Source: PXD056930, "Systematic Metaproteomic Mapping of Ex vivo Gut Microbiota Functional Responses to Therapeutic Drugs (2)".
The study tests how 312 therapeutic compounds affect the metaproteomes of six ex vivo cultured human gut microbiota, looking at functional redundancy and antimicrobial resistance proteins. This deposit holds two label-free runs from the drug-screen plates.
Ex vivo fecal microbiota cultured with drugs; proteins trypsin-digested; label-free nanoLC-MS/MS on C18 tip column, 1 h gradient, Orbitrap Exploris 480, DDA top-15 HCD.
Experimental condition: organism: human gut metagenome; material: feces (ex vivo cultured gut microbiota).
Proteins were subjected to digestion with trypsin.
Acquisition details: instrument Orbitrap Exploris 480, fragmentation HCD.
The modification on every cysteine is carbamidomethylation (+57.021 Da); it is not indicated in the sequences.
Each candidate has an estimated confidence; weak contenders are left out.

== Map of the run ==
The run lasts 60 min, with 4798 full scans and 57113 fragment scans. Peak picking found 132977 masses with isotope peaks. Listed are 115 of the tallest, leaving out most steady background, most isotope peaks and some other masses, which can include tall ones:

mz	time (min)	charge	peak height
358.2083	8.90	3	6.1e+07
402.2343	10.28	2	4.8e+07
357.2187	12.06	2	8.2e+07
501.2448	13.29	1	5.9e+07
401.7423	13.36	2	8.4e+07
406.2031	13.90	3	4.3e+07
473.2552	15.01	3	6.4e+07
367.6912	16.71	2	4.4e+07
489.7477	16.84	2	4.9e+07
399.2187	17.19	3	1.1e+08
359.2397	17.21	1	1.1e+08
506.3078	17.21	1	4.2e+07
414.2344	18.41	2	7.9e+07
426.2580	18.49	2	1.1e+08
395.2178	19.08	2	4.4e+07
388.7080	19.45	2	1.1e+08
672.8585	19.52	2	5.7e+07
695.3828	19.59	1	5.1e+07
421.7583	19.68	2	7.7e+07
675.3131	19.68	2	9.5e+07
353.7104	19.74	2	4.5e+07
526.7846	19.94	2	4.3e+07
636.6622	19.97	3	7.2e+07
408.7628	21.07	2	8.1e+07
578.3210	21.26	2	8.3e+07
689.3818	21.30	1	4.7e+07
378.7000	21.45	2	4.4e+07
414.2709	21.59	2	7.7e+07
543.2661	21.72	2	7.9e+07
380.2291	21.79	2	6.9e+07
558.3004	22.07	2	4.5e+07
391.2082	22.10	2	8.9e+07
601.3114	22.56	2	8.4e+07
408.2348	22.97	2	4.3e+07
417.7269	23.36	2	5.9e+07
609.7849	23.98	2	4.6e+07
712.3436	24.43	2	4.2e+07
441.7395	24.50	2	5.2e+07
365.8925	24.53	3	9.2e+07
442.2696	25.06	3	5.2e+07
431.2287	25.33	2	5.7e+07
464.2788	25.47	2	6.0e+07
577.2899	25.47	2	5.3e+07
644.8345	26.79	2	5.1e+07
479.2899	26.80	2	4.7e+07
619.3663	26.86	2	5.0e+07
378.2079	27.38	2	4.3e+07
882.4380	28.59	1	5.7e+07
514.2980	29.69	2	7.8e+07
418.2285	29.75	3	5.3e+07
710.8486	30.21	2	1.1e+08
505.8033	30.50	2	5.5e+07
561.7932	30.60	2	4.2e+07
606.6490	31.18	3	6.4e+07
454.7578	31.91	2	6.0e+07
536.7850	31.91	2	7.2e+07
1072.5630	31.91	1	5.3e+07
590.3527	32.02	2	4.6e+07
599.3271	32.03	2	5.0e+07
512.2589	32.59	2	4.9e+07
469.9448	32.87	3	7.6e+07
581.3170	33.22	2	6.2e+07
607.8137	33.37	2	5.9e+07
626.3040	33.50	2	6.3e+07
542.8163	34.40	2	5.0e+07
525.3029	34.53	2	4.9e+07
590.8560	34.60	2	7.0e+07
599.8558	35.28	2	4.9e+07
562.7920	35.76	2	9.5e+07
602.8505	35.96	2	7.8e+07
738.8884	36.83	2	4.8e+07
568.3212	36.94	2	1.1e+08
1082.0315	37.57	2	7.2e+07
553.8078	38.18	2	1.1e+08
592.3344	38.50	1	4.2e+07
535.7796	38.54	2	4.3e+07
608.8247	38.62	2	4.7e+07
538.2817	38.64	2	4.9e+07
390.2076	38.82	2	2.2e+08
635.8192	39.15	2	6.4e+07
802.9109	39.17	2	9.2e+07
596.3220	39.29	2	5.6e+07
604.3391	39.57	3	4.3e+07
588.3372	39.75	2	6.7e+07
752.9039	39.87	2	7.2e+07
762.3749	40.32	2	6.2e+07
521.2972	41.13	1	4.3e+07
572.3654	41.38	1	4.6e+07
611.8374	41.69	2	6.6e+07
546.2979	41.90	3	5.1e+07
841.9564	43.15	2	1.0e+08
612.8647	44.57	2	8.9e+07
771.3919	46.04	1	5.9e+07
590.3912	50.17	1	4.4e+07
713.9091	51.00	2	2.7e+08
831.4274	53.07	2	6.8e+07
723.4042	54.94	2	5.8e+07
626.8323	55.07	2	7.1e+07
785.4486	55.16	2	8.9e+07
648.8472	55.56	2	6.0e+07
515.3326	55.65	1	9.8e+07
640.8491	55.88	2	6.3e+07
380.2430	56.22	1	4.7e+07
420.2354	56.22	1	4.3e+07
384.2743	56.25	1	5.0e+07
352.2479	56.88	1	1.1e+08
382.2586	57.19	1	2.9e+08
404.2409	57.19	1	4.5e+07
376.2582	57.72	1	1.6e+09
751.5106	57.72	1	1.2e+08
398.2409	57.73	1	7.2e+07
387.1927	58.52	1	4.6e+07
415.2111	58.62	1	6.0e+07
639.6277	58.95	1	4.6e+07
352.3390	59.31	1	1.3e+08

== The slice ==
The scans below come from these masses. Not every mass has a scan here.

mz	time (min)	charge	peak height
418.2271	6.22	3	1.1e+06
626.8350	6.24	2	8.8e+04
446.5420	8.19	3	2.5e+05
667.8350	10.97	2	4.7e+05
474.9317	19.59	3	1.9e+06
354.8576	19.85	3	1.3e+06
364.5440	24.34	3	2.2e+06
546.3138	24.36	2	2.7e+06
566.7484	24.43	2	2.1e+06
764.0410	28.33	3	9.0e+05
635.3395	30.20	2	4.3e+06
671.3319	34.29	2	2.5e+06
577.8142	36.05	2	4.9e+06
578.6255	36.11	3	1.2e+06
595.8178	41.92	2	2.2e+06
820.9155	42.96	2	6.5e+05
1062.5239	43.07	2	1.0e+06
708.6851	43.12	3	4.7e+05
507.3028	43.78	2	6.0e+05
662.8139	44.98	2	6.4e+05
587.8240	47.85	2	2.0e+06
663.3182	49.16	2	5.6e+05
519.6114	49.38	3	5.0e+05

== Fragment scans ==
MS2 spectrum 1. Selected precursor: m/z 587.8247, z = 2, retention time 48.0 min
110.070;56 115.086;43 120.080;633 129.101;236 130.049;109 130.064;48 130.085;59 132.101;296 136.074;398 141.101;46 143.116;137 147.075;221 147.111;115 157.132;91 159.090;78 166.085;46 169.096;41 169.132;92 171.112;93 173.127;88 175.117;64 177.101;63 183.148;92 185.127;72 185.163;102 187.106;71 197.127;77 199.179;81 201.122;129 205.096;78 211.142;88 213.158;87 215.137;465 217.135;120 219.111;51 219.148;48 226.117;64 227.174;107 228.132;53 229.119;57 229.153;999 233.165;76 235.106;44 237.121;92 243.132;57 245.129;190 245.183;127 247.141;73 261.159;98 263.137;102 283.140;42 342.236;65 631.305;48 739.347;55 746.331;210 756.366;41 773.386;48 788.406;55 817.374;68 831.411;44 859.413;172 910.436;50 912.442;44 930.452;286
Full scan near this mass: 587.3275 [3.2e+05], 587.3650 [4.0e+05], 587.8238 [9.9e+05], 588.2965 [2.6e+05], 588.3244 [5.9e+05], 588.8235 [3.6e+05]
Sequence: KEMLEDIAIL
Reliability: 90%
Other possibilities: nothing close
Peaks accounted for: 132.101 y1 +L, 245.183 y2 +I, 631.305 b5, 746.331 b6 +D, 859.413 b7 +I, 930.452 b8 +A, 227.174 y2-H2O, 912.442 b8-H2O

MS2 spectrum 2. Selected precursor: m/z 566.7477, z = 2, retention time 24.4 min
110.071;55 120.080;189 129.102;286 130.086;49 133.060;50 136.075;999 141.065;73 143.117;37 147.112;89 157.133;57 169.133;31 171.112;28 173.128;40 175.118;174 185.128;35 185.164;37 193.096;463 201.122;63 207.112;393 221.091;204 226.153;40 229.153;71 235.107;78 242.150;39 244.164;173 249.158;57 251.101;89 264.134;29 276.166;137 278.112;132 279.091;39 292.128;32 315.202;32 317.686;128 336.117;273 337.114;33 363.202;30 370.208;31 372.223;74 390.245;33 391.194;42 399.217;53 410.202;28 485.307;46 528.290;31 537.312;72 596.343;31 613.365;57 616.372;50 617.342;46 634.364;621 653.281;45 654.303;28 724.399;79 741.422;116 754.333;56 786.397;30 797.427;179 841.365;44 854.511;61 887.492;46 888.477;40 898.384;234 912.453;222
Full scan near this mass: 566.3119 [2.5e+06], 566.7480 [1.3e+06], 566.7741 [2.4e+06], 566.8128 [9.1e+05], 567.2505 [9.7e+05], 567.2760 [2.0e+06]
Sequence: SFGSTFDDTR
Reliability: 95%
Other possibilities: nothing close
Peaks accounted for: 175.118 y1 +R, 276.166 y2 +T, 391.194 y3 +D, 653.281 y5 +FD, 754.333 y6 +T, 841.365 y7 +S, 898.384 y8 +G, 235.107 b2 +SF, 292.128 b3 +G, 207.112 a2, 264.134 a3, 120.080 imm(F)

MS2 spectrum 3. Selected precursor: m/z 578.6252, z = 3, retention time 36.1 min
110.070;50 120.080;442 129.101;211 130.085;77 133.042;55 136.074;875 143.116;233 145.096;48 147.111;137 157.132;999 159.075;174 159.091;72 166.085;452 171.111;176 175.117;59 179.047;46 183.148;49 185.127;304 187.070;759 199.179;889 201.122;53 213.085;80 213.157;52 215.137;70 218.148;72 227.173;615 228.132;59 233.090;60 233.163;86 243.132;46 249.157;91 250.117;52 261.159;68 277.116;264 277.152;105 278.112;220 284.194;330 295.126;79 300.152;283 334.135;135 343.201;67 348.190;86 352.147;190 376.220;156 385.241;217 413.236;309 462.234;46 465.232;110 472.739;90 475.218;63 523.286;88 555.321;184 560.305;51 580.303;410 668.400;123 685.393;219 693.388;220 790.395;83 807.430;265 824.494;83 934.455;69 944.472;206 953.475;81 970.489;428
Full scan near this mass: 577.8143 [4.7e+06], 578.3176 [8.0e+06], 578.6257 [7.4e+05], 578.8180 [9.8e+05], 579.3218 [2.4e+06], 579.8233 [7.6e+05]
Sequence: GLQAFCIPGSVADDRK
Reliability: 70%
Other possibilities: nothing close
Peaks accounted for: 147.111 y1 +K, 472.739 y9 2+, 171.111 b2 +GL, 129.101 y1-H2O, 130.085 y1-NH3, 143.116 a2, 120.080 imm(F), 133.042 imm(C(cam))

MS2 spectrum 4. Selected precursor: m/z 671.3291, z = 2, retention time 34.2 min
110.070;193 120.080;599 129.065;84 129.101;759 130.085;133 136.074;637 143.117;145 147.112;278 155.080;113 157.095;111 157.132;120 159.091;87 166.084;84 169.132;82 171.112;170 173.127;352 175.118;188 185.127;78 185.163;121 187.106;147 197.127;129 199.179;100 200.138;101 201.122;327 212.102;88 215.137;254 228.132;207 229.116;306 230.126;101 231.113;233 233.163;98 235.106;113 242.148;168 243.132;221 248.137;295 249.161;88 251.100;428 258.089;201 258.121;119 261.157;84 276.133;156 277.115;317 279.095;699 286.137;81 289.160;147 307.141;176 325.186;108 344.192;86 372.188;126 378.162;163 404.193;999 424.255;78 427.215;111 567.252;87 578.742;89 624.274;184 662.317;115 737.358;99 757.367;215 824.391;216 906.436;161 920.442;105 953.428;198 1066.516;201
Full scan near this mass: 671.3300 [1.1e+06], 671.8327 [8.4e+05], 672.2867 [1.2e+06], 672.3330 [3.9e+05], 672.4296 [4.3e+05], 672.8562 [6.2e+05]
Sequence: QFIESLGYPCK
Reliability: 99%
Other possibilities: nothing close
Peaks accounted for: 147.112 y1 +K, 307.141 y2 +C, 404.193 y3 +P, 567.252 y4 +Y, 624.274 y5 +G, 737.358 y6 +L, 824.391 y7 +S, 953.428 y8 +E, 1066.516 y9 +I, 276.133 b2 +QF, 129.101 y1-H2O, 130.085 y1-NH3, 258.121 b2-H2O, 372.188 b3-NH3, 920.442 b8-H2O, 248.137 a2, 662.317 p-H2O 2+, 120.080 imm(F), 136.074 imm(Y)

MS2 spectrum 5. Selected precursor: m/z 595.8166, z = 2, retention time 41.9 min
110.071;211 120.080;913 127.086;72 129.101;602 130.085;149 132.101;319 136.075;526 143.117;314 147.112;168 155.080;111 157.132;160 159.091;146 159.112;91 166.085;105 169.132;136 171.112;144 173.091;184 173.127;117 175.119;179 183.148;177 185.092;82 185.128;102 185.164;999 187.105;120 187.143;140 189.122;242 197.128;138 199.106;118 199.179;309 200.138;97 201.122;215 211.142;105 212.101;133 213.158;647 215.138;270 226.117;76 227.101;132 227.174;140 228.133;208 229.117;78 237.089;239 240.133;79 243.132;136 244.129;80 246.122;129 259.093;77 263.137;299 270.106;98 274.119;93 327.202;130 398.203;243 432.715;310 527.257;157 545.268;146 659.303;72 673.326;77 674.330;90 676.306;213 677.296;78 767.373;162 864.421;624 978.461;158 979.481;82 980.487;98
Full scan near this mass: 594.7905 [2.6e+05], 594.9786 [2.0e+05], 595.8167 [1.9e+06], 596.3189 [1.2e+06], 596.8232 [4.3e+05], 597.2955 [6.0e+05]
Sequence: VLNM[Oxidation]AEIQTR
Reliability: 90%
Other possibilities: nothing close
Peaks accounted for: 175.119 y1 +R, 864.421 y7, 432.715 y7 2+, 978.461 y8 +N, 213.158 b2 +VL, 327.202 b3 +N, 545.268 b5 +M[Oxidation]A, 527.257 b5-H2O, 185.164 a2

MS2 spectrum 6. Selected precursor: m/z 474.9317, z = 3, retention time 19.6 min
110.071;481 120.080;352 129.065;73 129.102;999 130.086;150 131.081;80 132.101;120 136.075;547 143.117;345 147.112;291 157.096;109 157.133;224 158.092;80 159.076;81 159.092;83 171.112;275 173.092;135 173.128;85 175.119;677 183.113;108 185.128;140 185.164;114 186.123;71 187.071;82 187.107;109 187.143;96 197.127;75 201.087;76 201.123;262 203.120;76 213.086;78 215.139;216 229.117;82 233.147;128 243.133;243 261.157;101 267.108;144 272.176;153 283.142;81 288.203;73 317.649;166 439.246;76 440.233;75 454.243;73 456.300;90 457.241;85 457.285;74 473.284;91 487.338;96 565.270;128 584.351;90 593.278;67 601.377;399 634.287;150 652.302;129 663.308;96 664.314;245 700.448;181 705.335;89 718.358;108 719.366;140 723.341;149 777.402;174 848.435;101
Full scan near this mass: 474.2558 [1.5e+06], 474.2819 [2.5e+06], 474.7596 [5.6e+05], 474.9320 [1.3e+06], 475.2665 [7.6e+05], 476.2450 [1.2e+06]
Sequence: HEIGQSAVNALRK
Reliability: 99%
Other possibilities: nothing close
Peaks accounted for: 147.112 y1 +K, 487.338 y4 +ALR, 601.377 y5 +N, 700.448 y6 +V, 267.108 b2 +HE, 565.270 b5 +IGQ, 283.142 b5 2+, 652.302 b6 +S, 723.341 b7 +A, 129.102 y1-H2O, 130.086 y1-NH3, 584.351 y5-NH3, 634.287 b6-H2O, 317.649 b6-H2O 2+, 705.335 b7-H2O, 110.071 imm(H)

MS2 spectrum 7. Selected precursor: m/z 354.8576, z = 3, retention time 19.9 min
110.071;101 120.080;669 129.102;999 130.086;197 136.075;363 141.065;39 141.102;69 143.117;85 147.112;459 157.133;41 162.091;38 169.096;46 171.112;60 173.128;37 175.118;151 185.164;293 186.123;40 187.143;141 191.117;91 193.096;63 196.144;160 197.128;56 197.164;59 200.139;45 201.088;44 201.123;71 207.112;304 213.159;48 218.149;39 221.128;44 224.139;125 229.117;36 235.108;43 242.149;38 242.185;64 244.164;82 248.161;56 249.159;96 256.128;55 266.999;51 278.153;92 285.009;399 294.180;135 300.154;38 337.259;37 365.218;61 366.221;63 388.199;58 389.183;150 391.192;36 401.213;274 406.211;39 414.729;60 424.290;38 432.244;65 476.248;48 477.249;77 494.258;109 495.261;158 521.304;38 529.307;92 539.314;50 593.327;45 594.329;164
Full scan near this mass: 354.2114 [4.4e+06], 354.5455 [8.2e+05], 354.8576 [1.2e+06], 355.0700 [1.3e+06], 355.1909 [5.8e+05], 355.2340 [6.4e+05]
Sequence: SFADIKPER
Reliability: 35%
Other possibilities: nothing close
Peaks accounted for: 175.118 y1 +R, 401.213 y3 +PE, 529.307 y4 +K, 414.729 y7 2+ +ADI, 235.108 b2 +SF, 207.112 a2, 300.154 internal ADI, 120.080 imm(F)

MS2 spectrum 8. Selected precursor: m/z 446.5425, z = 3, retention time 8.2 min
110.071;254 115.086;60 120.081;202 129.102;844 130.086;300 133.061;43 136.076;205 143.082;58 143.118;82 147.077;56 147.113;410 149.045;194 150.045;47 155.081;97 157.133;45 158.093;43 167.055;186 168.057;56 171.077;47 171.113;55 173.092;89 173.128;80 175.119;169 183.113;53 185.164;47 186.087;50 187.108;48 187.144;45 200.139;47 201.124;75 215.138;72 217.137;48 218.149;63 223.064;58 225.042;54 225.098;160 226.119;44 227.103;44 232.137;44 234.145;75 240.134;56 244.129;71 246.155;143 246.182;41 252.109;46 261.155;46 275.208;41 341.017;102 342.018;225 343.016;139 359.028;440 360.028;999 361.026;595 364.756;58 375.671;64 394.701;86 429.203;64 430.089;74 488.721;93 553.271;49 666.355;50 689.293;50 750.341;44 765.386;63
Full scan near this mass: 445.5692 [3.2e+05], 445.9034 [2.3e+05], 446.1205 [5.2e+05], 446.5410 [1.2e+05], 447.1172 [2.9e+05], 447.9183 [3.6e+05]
Sequence: unknown

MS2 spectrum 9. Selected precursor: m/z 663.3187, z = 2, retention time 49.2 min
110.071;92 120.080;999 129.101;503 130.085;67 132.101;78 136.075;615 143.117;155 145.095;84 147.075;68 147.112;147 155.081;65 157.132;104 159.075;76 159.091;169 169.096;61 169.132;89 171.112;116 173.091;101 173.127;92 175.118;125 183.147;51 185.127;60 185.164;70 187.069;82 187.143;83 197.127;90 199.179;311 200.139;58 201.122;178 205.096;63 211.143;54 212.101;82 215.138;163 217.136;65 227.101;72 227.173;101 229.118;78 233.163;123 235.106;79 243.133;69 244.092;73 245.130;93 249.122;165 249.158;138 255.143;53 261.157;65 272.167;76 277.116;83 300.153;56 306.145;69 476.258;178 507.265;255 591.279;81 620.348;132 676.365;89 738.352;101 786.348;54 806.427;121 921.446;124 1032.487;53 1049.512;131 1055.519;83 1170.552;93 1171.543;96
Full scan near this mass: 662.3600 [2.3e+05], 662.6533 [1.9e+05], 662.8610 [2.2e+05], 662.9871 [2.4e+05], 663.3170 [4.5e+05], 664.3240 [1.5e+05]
Sequence: FEQDWLGAFGR
Reliability: 99%
Other possibilities: nothing close
Peaks accounted for: 175.118 y1 +R, 507.265 y5, 620.348 y6 +L, 806.427 y7 +W, 921.446 y8 +D, 1049.512 y9 +Q, 277.116 b2 +FE, 1032.487 y9-NH3, 249.122 a2, 120.080 imm(F), 159.091 imm(W)

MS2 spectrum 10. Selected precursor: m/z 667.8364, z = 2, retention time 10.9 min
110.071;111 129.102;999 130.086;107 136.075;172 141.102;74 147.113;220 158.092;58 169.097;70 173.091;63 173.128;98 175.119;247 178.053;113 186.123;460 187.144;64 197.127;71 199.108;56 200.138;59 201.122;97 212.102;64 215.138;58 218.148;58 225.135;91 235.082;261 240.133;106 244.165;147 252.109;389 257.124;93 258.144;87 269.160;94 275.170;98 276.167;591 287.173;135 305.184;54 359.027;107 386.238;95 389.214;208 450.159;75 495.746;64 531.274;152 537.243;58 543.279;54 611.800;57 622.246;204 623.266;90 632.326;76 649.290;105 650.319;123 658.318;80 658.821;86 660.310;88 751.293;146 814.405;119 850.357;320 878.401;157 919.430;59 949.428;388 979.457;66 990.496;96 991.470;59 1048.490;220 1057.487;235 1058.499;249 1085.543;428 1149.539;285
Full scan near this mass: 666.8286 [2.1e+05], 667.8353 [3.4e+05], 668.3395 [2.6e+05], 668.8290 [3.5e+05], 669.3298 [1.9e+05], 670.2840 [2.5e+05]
Sequence: GKTVVVEGCEEK
Reliability: 99%
Other possibilities: nothing close
Peaks accounted for: 147.113 y1 +K, 622.246 y5, 751.293 y6 +E, 850.357 y7 +V, 949.428 y8 +V, 1048.490 y9 +V, 1149.539 y10 +T, 186.123 b2 +GK, 287.173 b3 +T, 386.238 b4 +V, 129.102 y1-H2O, 130.086 y1-NH3, 258.144 y2-H2O, 169.097 b2-NH3, 269.160 b3-H2O, 658.821 p-H2O 2+

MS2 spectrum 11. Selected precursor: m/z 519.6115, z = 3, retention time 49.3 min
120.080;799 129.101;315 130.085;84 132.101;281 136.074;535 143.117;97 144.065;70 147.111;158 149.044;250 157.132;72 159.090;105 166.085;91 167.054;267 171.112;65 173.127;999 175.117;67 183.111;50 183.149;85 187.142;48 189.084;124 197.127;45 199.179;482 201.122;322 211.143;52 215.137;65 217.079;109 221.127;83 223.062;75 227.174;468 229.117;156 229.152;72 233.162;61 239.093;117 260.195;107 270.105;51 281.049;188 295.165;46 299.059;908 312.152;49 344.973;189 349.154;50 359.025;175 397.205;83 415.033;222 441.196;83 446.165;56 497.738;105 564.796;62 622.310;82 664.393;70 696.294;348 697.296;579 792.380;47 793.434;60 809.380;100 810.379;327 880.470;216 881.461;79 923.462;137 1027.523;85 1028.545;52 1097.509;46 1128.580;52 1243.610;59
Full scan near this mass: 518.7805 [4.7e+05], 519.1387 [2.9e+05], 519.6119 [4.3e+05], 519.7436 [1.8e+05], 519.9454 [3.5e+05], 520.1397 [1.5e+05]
Sequence: SLIDTFSEFKELK
Reliability: 98%
Other possibilities: nothing close
Peaks accounted for: 147.111 y1 +K, 260.195 y2 +L, 664.393 y5 +FKE, 793.434 y6 +E, 880.470 y7 +S, 1128.580 y9 +TF, 564.796 y9 2+, 1243.610 y10 +D, 622.310 y10 2+, 201.122 b2 +SL, 129.101 y1-H2O, 130.085 y1-NH3, 183.111 b2-H2O, 173.127 a2, 120.080 imm(F)

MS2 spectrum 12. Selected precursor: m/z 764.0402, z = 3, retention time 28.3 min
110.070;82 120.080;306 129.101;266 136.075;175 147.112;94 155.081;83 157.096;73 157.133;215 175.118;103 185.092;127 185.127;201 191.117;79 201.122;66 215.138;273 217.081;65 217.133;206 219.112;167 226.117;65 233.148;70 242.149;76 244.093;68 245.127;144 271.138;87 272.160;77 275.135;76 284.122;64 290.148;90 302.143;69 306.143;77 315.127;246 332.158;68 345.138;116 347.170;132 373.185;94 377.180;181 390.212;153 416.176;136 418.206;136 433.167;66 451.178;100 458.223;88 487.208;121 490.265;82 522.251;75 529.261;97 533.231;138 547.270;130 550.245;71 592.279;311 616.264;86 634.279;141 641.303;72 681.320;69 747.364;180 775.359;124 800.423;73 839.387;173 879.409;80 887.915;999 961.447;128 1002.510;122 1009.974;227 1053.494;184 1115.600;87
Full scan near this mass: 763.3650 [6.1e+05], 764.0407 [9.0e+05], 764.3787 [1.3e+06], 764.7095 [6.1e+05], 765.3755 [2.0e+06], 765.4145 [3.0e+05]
Sequence: AISPFPGASTGSGGEIRDEGATGR
Reliability: 90%
Other possibilities: nothing close
Peaks accounted for: 175.118 y1 +R, 681.320 y14 2+, 775.359 y16 2+ +ST, 839.387 y18 2+ +GA, 887.915 y19 2+ +P, 961.447 y20 2+ +F, 1009.974 y21 2+ +P, 1053.494 y22 2+ +S, 185.127 b2 +AI, 272.160 b3 +S, 879.409 y19-NH3 2+, 157.133 a2, 226.117 internal PGA, 244.093 internal GGE, 332.158 internal SPF, 373.185 internal FPGA, 120.080 imm(F)

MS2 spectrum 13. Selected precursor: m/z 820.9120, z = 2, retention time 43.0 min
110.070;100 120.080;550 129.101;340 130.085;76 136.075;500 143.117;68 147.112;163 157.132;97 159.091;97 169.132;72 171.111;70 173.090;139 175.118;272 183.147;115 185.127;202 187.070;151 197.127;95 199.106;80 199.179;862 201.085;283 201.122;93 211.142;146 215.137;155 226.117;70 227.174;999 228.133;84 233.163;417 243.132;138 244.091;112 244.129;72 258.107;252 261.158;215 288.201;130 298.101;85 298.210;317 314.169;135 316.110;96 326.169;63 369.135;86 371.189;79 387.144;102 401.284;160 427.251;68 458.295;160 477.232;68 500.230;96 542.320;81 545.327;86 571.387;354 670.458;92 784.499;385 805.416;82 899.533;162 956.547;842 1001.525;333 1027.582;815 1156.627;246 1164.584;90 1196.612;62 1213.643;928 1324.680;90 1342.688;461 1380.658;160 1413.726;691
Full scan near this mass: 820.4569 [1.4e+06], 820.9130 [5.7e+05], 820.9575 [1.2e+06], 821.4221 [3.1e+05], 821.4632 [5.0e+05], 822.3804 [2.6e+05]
Sequence: FITDYPVEMSPLTK
Reliability: 90%
Other possibilities: nothing close
Peaks accounted for: 147.112 y1 +K, 458.295 y4 +PLT, 545.327 y5 +S, 805.416 y7 +EM, 1001.525 y9 +PV, 1164.584 y10 +Y, 1380.658 y12 +TD, 261.158 b2 +FI, 477.232 b4 +TD, 129.101 y1-H2O, 130.085 y1-NH3, 233.163 a2, 120.080 imm(F), 136.075 imm(Y)

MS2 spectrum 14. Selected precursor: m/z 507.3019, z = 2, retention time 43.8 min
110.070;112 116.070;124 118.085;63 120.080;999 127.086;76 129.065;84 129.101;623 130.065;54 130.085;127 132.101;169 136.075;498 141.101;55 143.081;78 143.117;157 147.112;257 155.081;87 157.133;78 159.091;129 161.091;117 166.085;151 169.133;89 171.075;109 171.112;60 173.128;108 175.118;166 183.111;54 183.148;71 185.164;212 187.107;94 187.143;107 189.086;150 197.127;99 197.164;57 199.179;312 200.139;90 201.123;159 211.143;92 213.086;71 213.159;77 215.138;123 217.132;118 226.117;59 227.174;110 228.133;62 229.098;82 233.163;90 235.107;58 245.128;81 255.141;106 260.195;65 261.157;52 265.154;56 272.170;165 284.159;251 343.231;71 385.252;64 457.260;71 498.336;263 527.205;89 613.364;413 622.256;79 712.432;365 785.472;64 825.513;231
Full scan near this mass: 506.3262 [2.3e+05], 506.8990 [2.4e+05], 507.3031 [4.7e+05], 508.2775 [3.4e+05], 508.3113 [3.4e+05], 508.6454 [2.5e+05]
Sequence: STLVDLLPR
Reliability: 99%
Other possibilities: nothing close
Peaks accounted for: 175.118 y1 +R, 272.170 y2 +P, 385.252 y3 +L, 498.336 y4 +L, 613.364 y5 +D, 712.432 y6 +V, 825.513 y7 +L, 189.086 b2 +ST, 255.141 y2-NH3, 171.075 b2-H2O, 284.159 b3-H2O, 161.091 a2

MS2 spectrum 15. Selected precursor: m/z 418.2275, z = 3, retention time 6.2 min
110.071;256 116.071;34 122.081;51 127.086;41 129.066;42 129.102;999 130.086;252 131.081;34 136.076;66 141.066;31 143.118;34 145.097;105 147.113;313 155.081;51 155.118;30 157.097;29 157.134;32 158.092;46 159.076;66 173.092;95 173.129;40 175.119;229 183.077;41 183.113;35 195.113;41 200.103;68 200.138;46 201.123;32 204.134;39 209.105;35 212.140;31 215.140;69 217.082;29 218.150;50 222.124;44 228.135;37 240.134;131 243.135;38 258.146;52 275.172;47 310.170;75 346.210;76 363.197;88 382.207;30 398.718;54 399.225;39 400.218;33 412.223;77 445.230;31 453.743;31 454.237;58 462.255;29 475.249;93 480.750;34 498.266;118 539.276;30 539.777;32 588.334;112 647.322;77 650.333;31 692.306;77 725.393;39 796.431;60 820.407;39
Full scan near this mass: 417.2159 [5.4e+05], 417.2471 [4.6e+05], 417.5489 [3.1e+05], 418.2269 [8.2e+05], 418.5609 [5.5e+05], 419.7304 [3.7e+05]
Sequence: EKAQAHIEAGAK
Reliability: 99%
Other possibilities: nothing close
Peaks accounted for: 147.113 y1 +K, 218.150 y2 +A, 275.172 y3 +G, 346.210 y4 +A, 475.249 y5 +E, 588.334 y6 +I, 725.393 y7 +H, 363.197 y7 2+, 796.431 y8 +A, 398.718 y8 2+, 498.266 y10 2+ +AQ, 258.146 b2 +EK, 454.237 b8 2+, 129.102 y1-H2O, 130.086 y1-NH3, 200.138 y2-H2O, 201.123 y2-NH3, 453.743 y9-H2O 2+, 240.134 b2-H2O, 647.322 b6-H2O, 445.230 b8-H2O 2+, 480.750 b9-H2O 2+, 412.223 p-H2O 3+, 129.066 internal AG, 200.103 internal AQ, 209.105 internal AH, 215.140 internal IE-CO, 243.135 internal IE, 110.071 imm(H)

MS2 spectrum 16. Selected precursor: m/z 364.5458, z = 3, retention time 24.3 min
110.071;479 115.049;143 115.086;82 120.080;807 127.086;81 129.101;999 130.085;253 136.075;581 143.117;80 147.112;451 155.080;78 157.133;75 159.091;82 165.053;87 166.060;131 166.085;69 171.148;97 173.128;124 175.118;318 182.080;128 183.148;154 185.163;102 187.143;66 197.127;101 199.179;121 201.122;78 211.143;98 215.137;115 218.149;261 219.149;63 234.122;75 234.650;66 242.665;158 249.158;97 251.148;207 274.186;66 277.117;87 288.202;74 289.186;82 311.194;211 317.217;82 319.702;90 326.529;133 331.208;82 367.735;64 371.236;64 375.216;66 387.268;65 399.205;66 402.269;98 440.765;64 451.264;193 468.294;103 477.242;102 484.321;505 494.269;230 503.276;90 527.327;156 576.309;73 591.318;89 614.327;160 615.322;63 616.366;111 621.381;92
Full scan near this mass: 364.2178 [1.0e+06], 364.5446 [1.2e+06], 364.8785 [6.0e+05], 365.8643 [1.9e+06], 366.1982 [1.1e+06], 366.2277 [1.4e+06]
Sequence: GGPLEHVIAAK
Reliability: 99%
Other possibilities: nothing close
Peaks accounted for: 147.112 y1 +K, 218.149 y2 +A, 289.186 y3 +A, 402.269 y4 +I, 319.702 y6 2+ +HV, 440.765 y8 2+ +LE, 326.529 y9 3+ +P, 115.049 b2 +GG, 129.101 y1-H2O, 130.085 y1-NH3, 201.122 y2-NH3, 375.216 y7-H2O 2+, 477.242 internal PLEH, 576.309 internal PLEHV, 110.071 imm(H)

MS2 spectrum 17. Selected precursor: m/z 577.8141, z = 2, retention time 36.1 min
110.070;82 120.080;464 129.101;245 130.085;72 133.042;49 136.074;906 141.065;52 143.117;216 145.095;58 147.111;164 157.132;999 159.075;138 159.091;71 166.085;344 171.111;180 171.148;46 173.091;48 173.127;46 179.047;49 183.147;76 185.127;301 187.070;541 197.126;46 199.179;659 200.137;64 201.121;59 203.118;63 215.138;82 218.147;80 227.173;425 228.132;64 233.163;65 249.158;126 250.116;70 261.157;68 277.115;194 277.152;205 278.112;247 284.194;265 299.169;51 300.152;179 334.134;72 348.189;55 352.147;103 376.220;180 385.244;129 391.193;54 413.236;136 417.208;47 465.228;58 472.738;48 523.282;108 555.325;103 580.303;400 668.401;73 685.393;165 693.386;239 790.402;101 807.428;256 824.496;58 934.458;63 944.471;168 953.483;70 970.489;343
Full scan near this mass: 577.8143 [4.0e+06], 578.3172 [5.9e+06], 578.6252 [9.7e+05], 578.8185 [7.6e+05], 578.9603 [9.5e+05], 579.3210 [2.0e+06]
Sequence: AIYNLGFGTAK
Reliability: 99%
Other possibilities: nothing close
Peaks accounted for: 147.111 y1 +K, 218.147 y2 +A, 376.220 y4 +GT, 523.282 y5 +F, 580.303 y6 +G, 693.386 y7 +L, 807.428 y8 +N, 970.489 y9 +Y, 185.127 b2 +AI, 348.189 b3 +Y, 129.101 y1-H2O, 130.085 y1-NH3, 200.137 y2-H2O, 201.121 y2-NH3, 790.402 y8-NH3, 157.132 a2, 141.065 internal GT-H2O, 143.117 internal LG-CO, 145.095 internal TA-CO, 159.075 internal GT, 171.111 internal LG, 173.091 internal TA, 228.132 internal NL, 249.158 internal IY-CO, 250.116 internal YN-CO, 277.152 internal IY, 278.112 internal YN, 391.193 internal IYN, 120.080 imm(F), 136.074 imm(Y)

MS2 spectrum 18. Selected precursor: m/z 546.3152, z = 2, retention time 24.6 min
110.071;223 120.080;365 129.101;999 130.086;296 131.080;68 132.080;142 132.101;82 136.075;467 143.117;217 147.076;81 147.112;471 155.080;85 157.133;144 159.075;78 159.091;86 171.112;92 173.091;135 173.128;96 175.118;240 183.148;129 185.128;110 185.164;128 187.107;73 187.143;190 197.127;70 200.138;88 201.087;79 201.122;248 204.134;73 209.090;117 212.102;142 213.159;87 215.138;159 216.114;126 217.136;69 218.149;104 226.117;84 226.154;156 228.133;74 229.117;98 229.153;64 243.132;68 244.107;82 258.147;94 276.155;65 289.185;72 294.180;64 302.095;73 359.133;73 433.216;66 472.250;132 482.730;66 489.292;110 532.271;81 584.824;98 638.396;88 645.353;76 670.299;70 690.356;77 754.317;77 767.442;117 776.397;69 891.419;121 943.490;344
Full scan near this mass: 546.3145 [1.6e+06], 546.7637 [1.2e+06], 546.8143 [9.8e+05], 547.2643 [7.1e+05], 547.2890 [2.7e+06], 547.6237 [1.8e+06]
The same neutral mass as scan 16, in a different charge state and at about the same time. Recurring here: scan 16's y1, y2 and y3.
Sequence: GGPLEHVIAAK
Reliability: 99%
Other possibilities: nothing close
Peaks accounted for: 147.112 y1 +K, 218.149 y2 +A, 289.185 y3 +A, 638.396 y6 +HVI, 767.442 y7 +E, 489.292 y9 2+ +PL, 212.102 b3 +GGP, 690.356 b7, 129.101 y1-H2O, 130.086 y1-NH3, 200.138 y2-H2O, 201.122 y2-NH3, 110.071 imm(H)

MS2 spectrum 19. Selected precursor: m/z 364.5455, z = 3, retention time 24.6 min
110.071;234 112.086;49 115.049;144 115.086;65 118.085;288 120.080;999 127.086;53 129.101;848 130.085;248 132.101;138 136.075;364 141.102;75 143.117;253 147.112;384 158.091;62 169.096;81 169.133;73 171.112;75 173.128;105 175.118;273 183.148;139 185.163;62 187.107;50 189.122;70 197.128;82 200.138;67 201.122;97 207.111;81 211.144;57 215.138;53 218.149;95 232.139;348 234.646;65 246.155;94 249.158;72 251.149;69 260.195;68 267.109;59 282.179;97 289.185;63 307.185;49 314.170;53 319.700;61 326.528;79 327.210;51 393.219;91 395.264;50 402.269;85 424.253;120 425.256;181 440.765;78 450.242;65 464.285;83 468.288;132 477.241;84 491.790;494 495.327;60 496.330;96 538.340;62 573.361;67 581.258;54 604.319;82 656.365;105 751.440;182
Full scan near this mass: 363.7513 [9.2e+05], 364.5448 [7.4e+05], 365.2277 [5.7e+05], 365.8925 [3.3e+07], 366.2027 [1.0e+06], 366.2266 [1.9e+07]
The same precursor as scan 16 and at about the same time. The peaks in common include scan 16's b2, y1, y2, y3, y4, y6 2+, y8 2+ and y9 3+.
Sequence: GGPLEHVIAAK
Reliability: 99%
Other possibilities: nothing close
Peaks accounted for: 147.112 y1 +K, 218.149 y2 +A, 289.185 y3 +A, 402.269 y4 +I, 319.700 y6 2+ +HV, 440.765 y8 2+ +LE, 326.528 y9 3+ +P, 115.049 b2 +GG, 129.101 y1-H2O, 130.085 y1-NH3, 200.138 y2-H2O, 201.122 y2-NH3, 393.219 b8-H2O 2+, 110.071 imm(H)

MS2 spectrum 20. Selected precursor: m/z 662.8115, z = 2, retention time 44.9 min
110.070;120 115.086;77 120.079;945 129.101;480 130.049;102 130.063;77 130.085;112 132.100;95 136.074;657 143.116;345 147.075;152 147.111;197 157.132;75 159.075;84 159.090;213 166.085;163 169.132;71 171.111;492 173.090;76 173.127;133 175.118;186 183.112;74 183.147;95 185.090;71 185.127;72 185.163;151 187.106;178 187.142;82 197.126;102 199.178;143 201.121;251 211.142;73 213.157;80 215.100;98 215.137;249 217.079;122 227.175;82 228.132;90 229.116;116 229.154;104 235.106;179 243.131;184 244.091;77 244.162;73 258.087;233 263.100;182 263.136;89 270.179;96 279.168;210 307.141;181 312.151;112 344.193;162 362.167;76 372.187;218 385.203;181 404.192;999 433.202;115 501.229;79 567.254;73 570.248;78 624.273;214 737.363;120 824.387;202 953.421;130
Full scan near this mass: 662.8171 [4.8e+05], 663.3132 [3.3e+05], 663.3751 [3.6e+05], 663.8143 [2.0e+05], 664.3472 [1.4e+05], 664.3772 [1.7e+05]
Compared with scan 4, this peptide measures about 17.04 Da lighter. The peaks in common include scan 4's y1, y2, y3, y4, y5, y6, y7 and y8.
Sequence: [Gln->pyro-Glu]-QFIESLGYPCK
Reliability: 99%
Other possibilities: nothing close
Peaks accounted for: 147.111 y1 +K, 307.141 y2 +C, 404.192 y3 +P, 567.254 y4 +Y, 624.273 y5 +G, 737.363 y6 +L, 824.387 y7 +S, 953.421 y8 +E, 372.187 b3 +[Gln->pyro-Glu]-QFI, 501.229 b4 +E, 129.101 y1-H2O, 130.085 y1-NH3, 570.248 b5-H2O, 344.193 a3, 120.079 imm(F), 136.074 imm(Y)

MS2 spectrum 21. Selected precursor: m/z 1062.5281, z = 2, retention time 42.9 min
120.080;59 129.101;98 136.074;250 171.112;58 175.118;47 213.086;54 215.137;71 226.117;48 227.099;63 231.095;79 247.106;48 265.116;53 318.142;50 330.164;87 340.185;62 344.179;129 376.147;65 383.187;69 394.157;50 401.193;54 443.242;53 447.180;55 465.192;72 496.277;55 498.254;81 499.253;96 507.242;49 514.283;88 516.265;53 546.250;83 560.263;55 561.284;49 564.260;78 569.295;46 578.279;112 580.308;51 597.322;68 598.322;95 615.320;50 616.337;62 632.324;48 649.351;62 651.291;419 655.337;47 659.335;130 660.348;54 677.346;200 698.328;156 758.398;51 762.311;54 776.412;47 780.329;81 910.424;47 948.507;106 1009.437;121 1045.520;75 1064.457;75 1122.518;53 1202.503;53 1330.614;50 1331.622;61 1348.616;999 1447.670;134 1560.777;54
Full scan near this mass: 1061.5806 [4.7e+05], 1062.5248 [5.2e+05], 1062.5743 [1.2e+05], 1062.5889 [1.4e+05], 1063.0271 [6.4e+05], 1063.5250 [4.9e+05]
Sequence: VAYTELVPEITQEPDYEK
Reliability: 90%
Other possibilities: nothing close
Peaks accounted for: 651.291 y5, 780.329 y6 +E, 1009.437 y8 +TQ, 1122.518 y9 +I, 1348.616 y11 +PE, 1447.670 y12 +V, 1560.777 y13 +L, 171.112 b2 +VA, 564.260 b5 +YTE, 677.346 b6 +L, 776.412 b7 +V, 129.101 y1-H2O, 1330.614 y11-H2O, 546.250 b5-H2O, 659.335 b6-H2O, 758.398 b7-H2O, 649.351 a6, 213.086 internal PD, 215.137 internal IT, 227.099 internal PE, 231.095 internal TE, 247.106 internal YT-H2O, 265.116 internal YT, 340.185 internal PEI, 344.179 internal TEL, 376.147 internal PDY, 394.157 internal YTE, 443.242 internal TELV, 465.192 internal AYTE, 507.242 internal YTEL, 698.328 internal PEITQE, 136.074 imm(Y), 1331.622 y11-H2O 13C

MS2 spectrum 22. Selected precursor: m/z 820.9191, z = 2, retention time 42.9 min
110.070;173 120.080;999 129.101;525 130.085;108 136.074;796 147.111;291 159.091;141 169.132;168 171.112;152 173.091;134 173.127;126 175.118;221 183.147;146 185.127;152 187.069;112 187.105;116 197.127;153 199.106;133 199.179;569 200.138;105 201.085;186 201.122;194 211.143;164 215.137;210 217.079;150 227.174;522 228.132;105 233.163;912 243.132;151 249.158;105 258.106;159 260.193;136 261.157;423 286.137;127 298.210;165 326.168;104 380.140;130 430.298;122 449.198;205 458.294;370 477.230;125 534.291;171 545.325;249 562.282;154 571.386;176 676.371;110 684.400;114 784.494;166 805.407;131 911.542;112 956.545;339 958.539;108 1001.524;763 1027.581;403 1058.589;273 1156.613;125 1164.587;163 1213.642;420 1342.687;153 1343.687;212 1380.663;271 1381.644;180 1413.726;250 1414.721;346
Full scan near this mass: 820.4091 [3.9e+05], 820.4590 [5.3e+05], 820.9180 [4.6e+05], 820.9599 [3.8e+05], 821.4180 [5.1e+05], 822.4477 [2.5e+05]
Same precursor as scan 13 and at about the same time. Shared peaks include scan 13's b4, y1, y4, y5, y7, y9, y10 and y12.
Sequence: FITDYPVEMSPLTK
Reliability: 99%
Other possibilities: nothing close
Peaks accounted for: 147.111 y1 +K, 458.294 y4 +PLT, 545.325 y5 +S, 676.371 y6 +M, 805.407 y7 +E, 1001.524 y9 +PV, 1164.587 y10 +Y, 1380.663 y12 +TD, 261.157 b2 +FI, 477.230 b4 +TD, 129.101 y1-H2O, 130.085 y1-NH3, 233.163 a2, 326.168 internal PVE, 380.140 internal TDY, 120.080 imm(F), 136.074 imm(Y)

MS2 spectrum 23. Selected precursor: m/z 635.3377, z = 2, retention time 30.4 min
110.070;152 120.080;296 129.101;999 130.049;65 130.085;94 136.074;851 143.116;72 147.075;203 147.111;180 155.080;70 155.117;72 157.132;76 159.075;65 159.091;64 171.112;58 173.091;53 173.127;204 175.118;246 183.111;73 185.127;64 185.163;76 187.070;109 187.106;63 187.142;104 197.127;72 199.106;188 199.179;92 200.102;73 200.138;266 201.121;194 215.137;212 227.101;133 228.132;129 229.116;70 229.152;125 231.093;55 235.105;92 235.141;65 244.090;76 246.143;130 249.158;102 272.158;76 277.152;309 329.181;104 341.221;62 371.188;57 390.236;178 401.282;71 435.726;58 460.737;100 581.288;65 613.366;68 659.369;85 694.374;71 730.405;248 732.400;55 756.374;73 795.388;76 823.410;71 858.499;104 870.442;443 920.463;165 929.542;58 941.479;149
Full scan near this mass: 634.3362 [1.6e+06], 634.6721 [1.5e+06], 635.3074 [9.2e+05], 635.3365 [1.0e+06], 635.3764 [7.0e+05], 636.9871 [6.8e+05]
Sequence: SLQAPCPDIIR
Reliability: 99%
Other possibilities: nothing close
Peaks accounted for: 175.118 y1 +R, 401.282 y3 +II, 613.366 y5 +PD, 870.442 y7 +PC, 435.726 y7 2+, 941.479 y8 +A, 201.121 b2 +SL, 329.181 b3 +Q, 756.374 y6-NH3, 183.111 b2-H2O, 173.127 a2

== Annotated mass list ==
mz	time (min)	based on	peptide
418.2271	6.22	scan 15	EKAQAHIEAGAK
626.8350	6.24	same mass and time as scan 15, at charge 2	EKAQAHIEAGAK
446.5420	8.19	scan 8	unlabelled
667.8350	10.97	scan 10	GKTVVVEGCEEK
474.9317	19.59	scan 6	HEIGQSAVNALRK
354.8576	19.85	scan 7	SFADIKPER (only a guess)
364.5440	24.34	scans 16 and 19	GGPLEHVIAAK
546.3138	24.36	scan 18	GGPLEHVIAAK
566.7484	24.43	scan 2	SFGSTFDDTR
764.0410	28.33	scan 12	AISPFPGASTGSGGEIRDEGATGR
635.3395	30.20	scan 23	SLQAPCPDIIR
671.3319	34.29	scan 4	QFIESLGYPCK
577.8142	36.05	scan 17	AIYNLGFGTAK
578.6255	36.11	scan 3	GLQAFCIPGSVADDRK (uncertain)
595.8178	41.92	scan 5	VLNM[Oxidation]AEIQTR
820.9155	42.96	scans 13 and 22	FITDYPVEMSPLTK
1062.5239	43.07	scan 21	VAYTELVPEITQEPDYEK
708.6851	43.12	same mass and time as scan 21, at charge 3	VAYTELVPEITQEPDYEK
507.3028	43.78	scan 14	STLVDLLPR
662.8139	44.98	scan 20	[Gln->pyro-Glu]-QFIESLGYPCK
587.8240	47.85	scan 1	KEMLEDIAIL
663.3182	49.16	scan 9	FEQDWLGAFGR
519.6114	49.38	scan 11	SLIDTFSEFKELK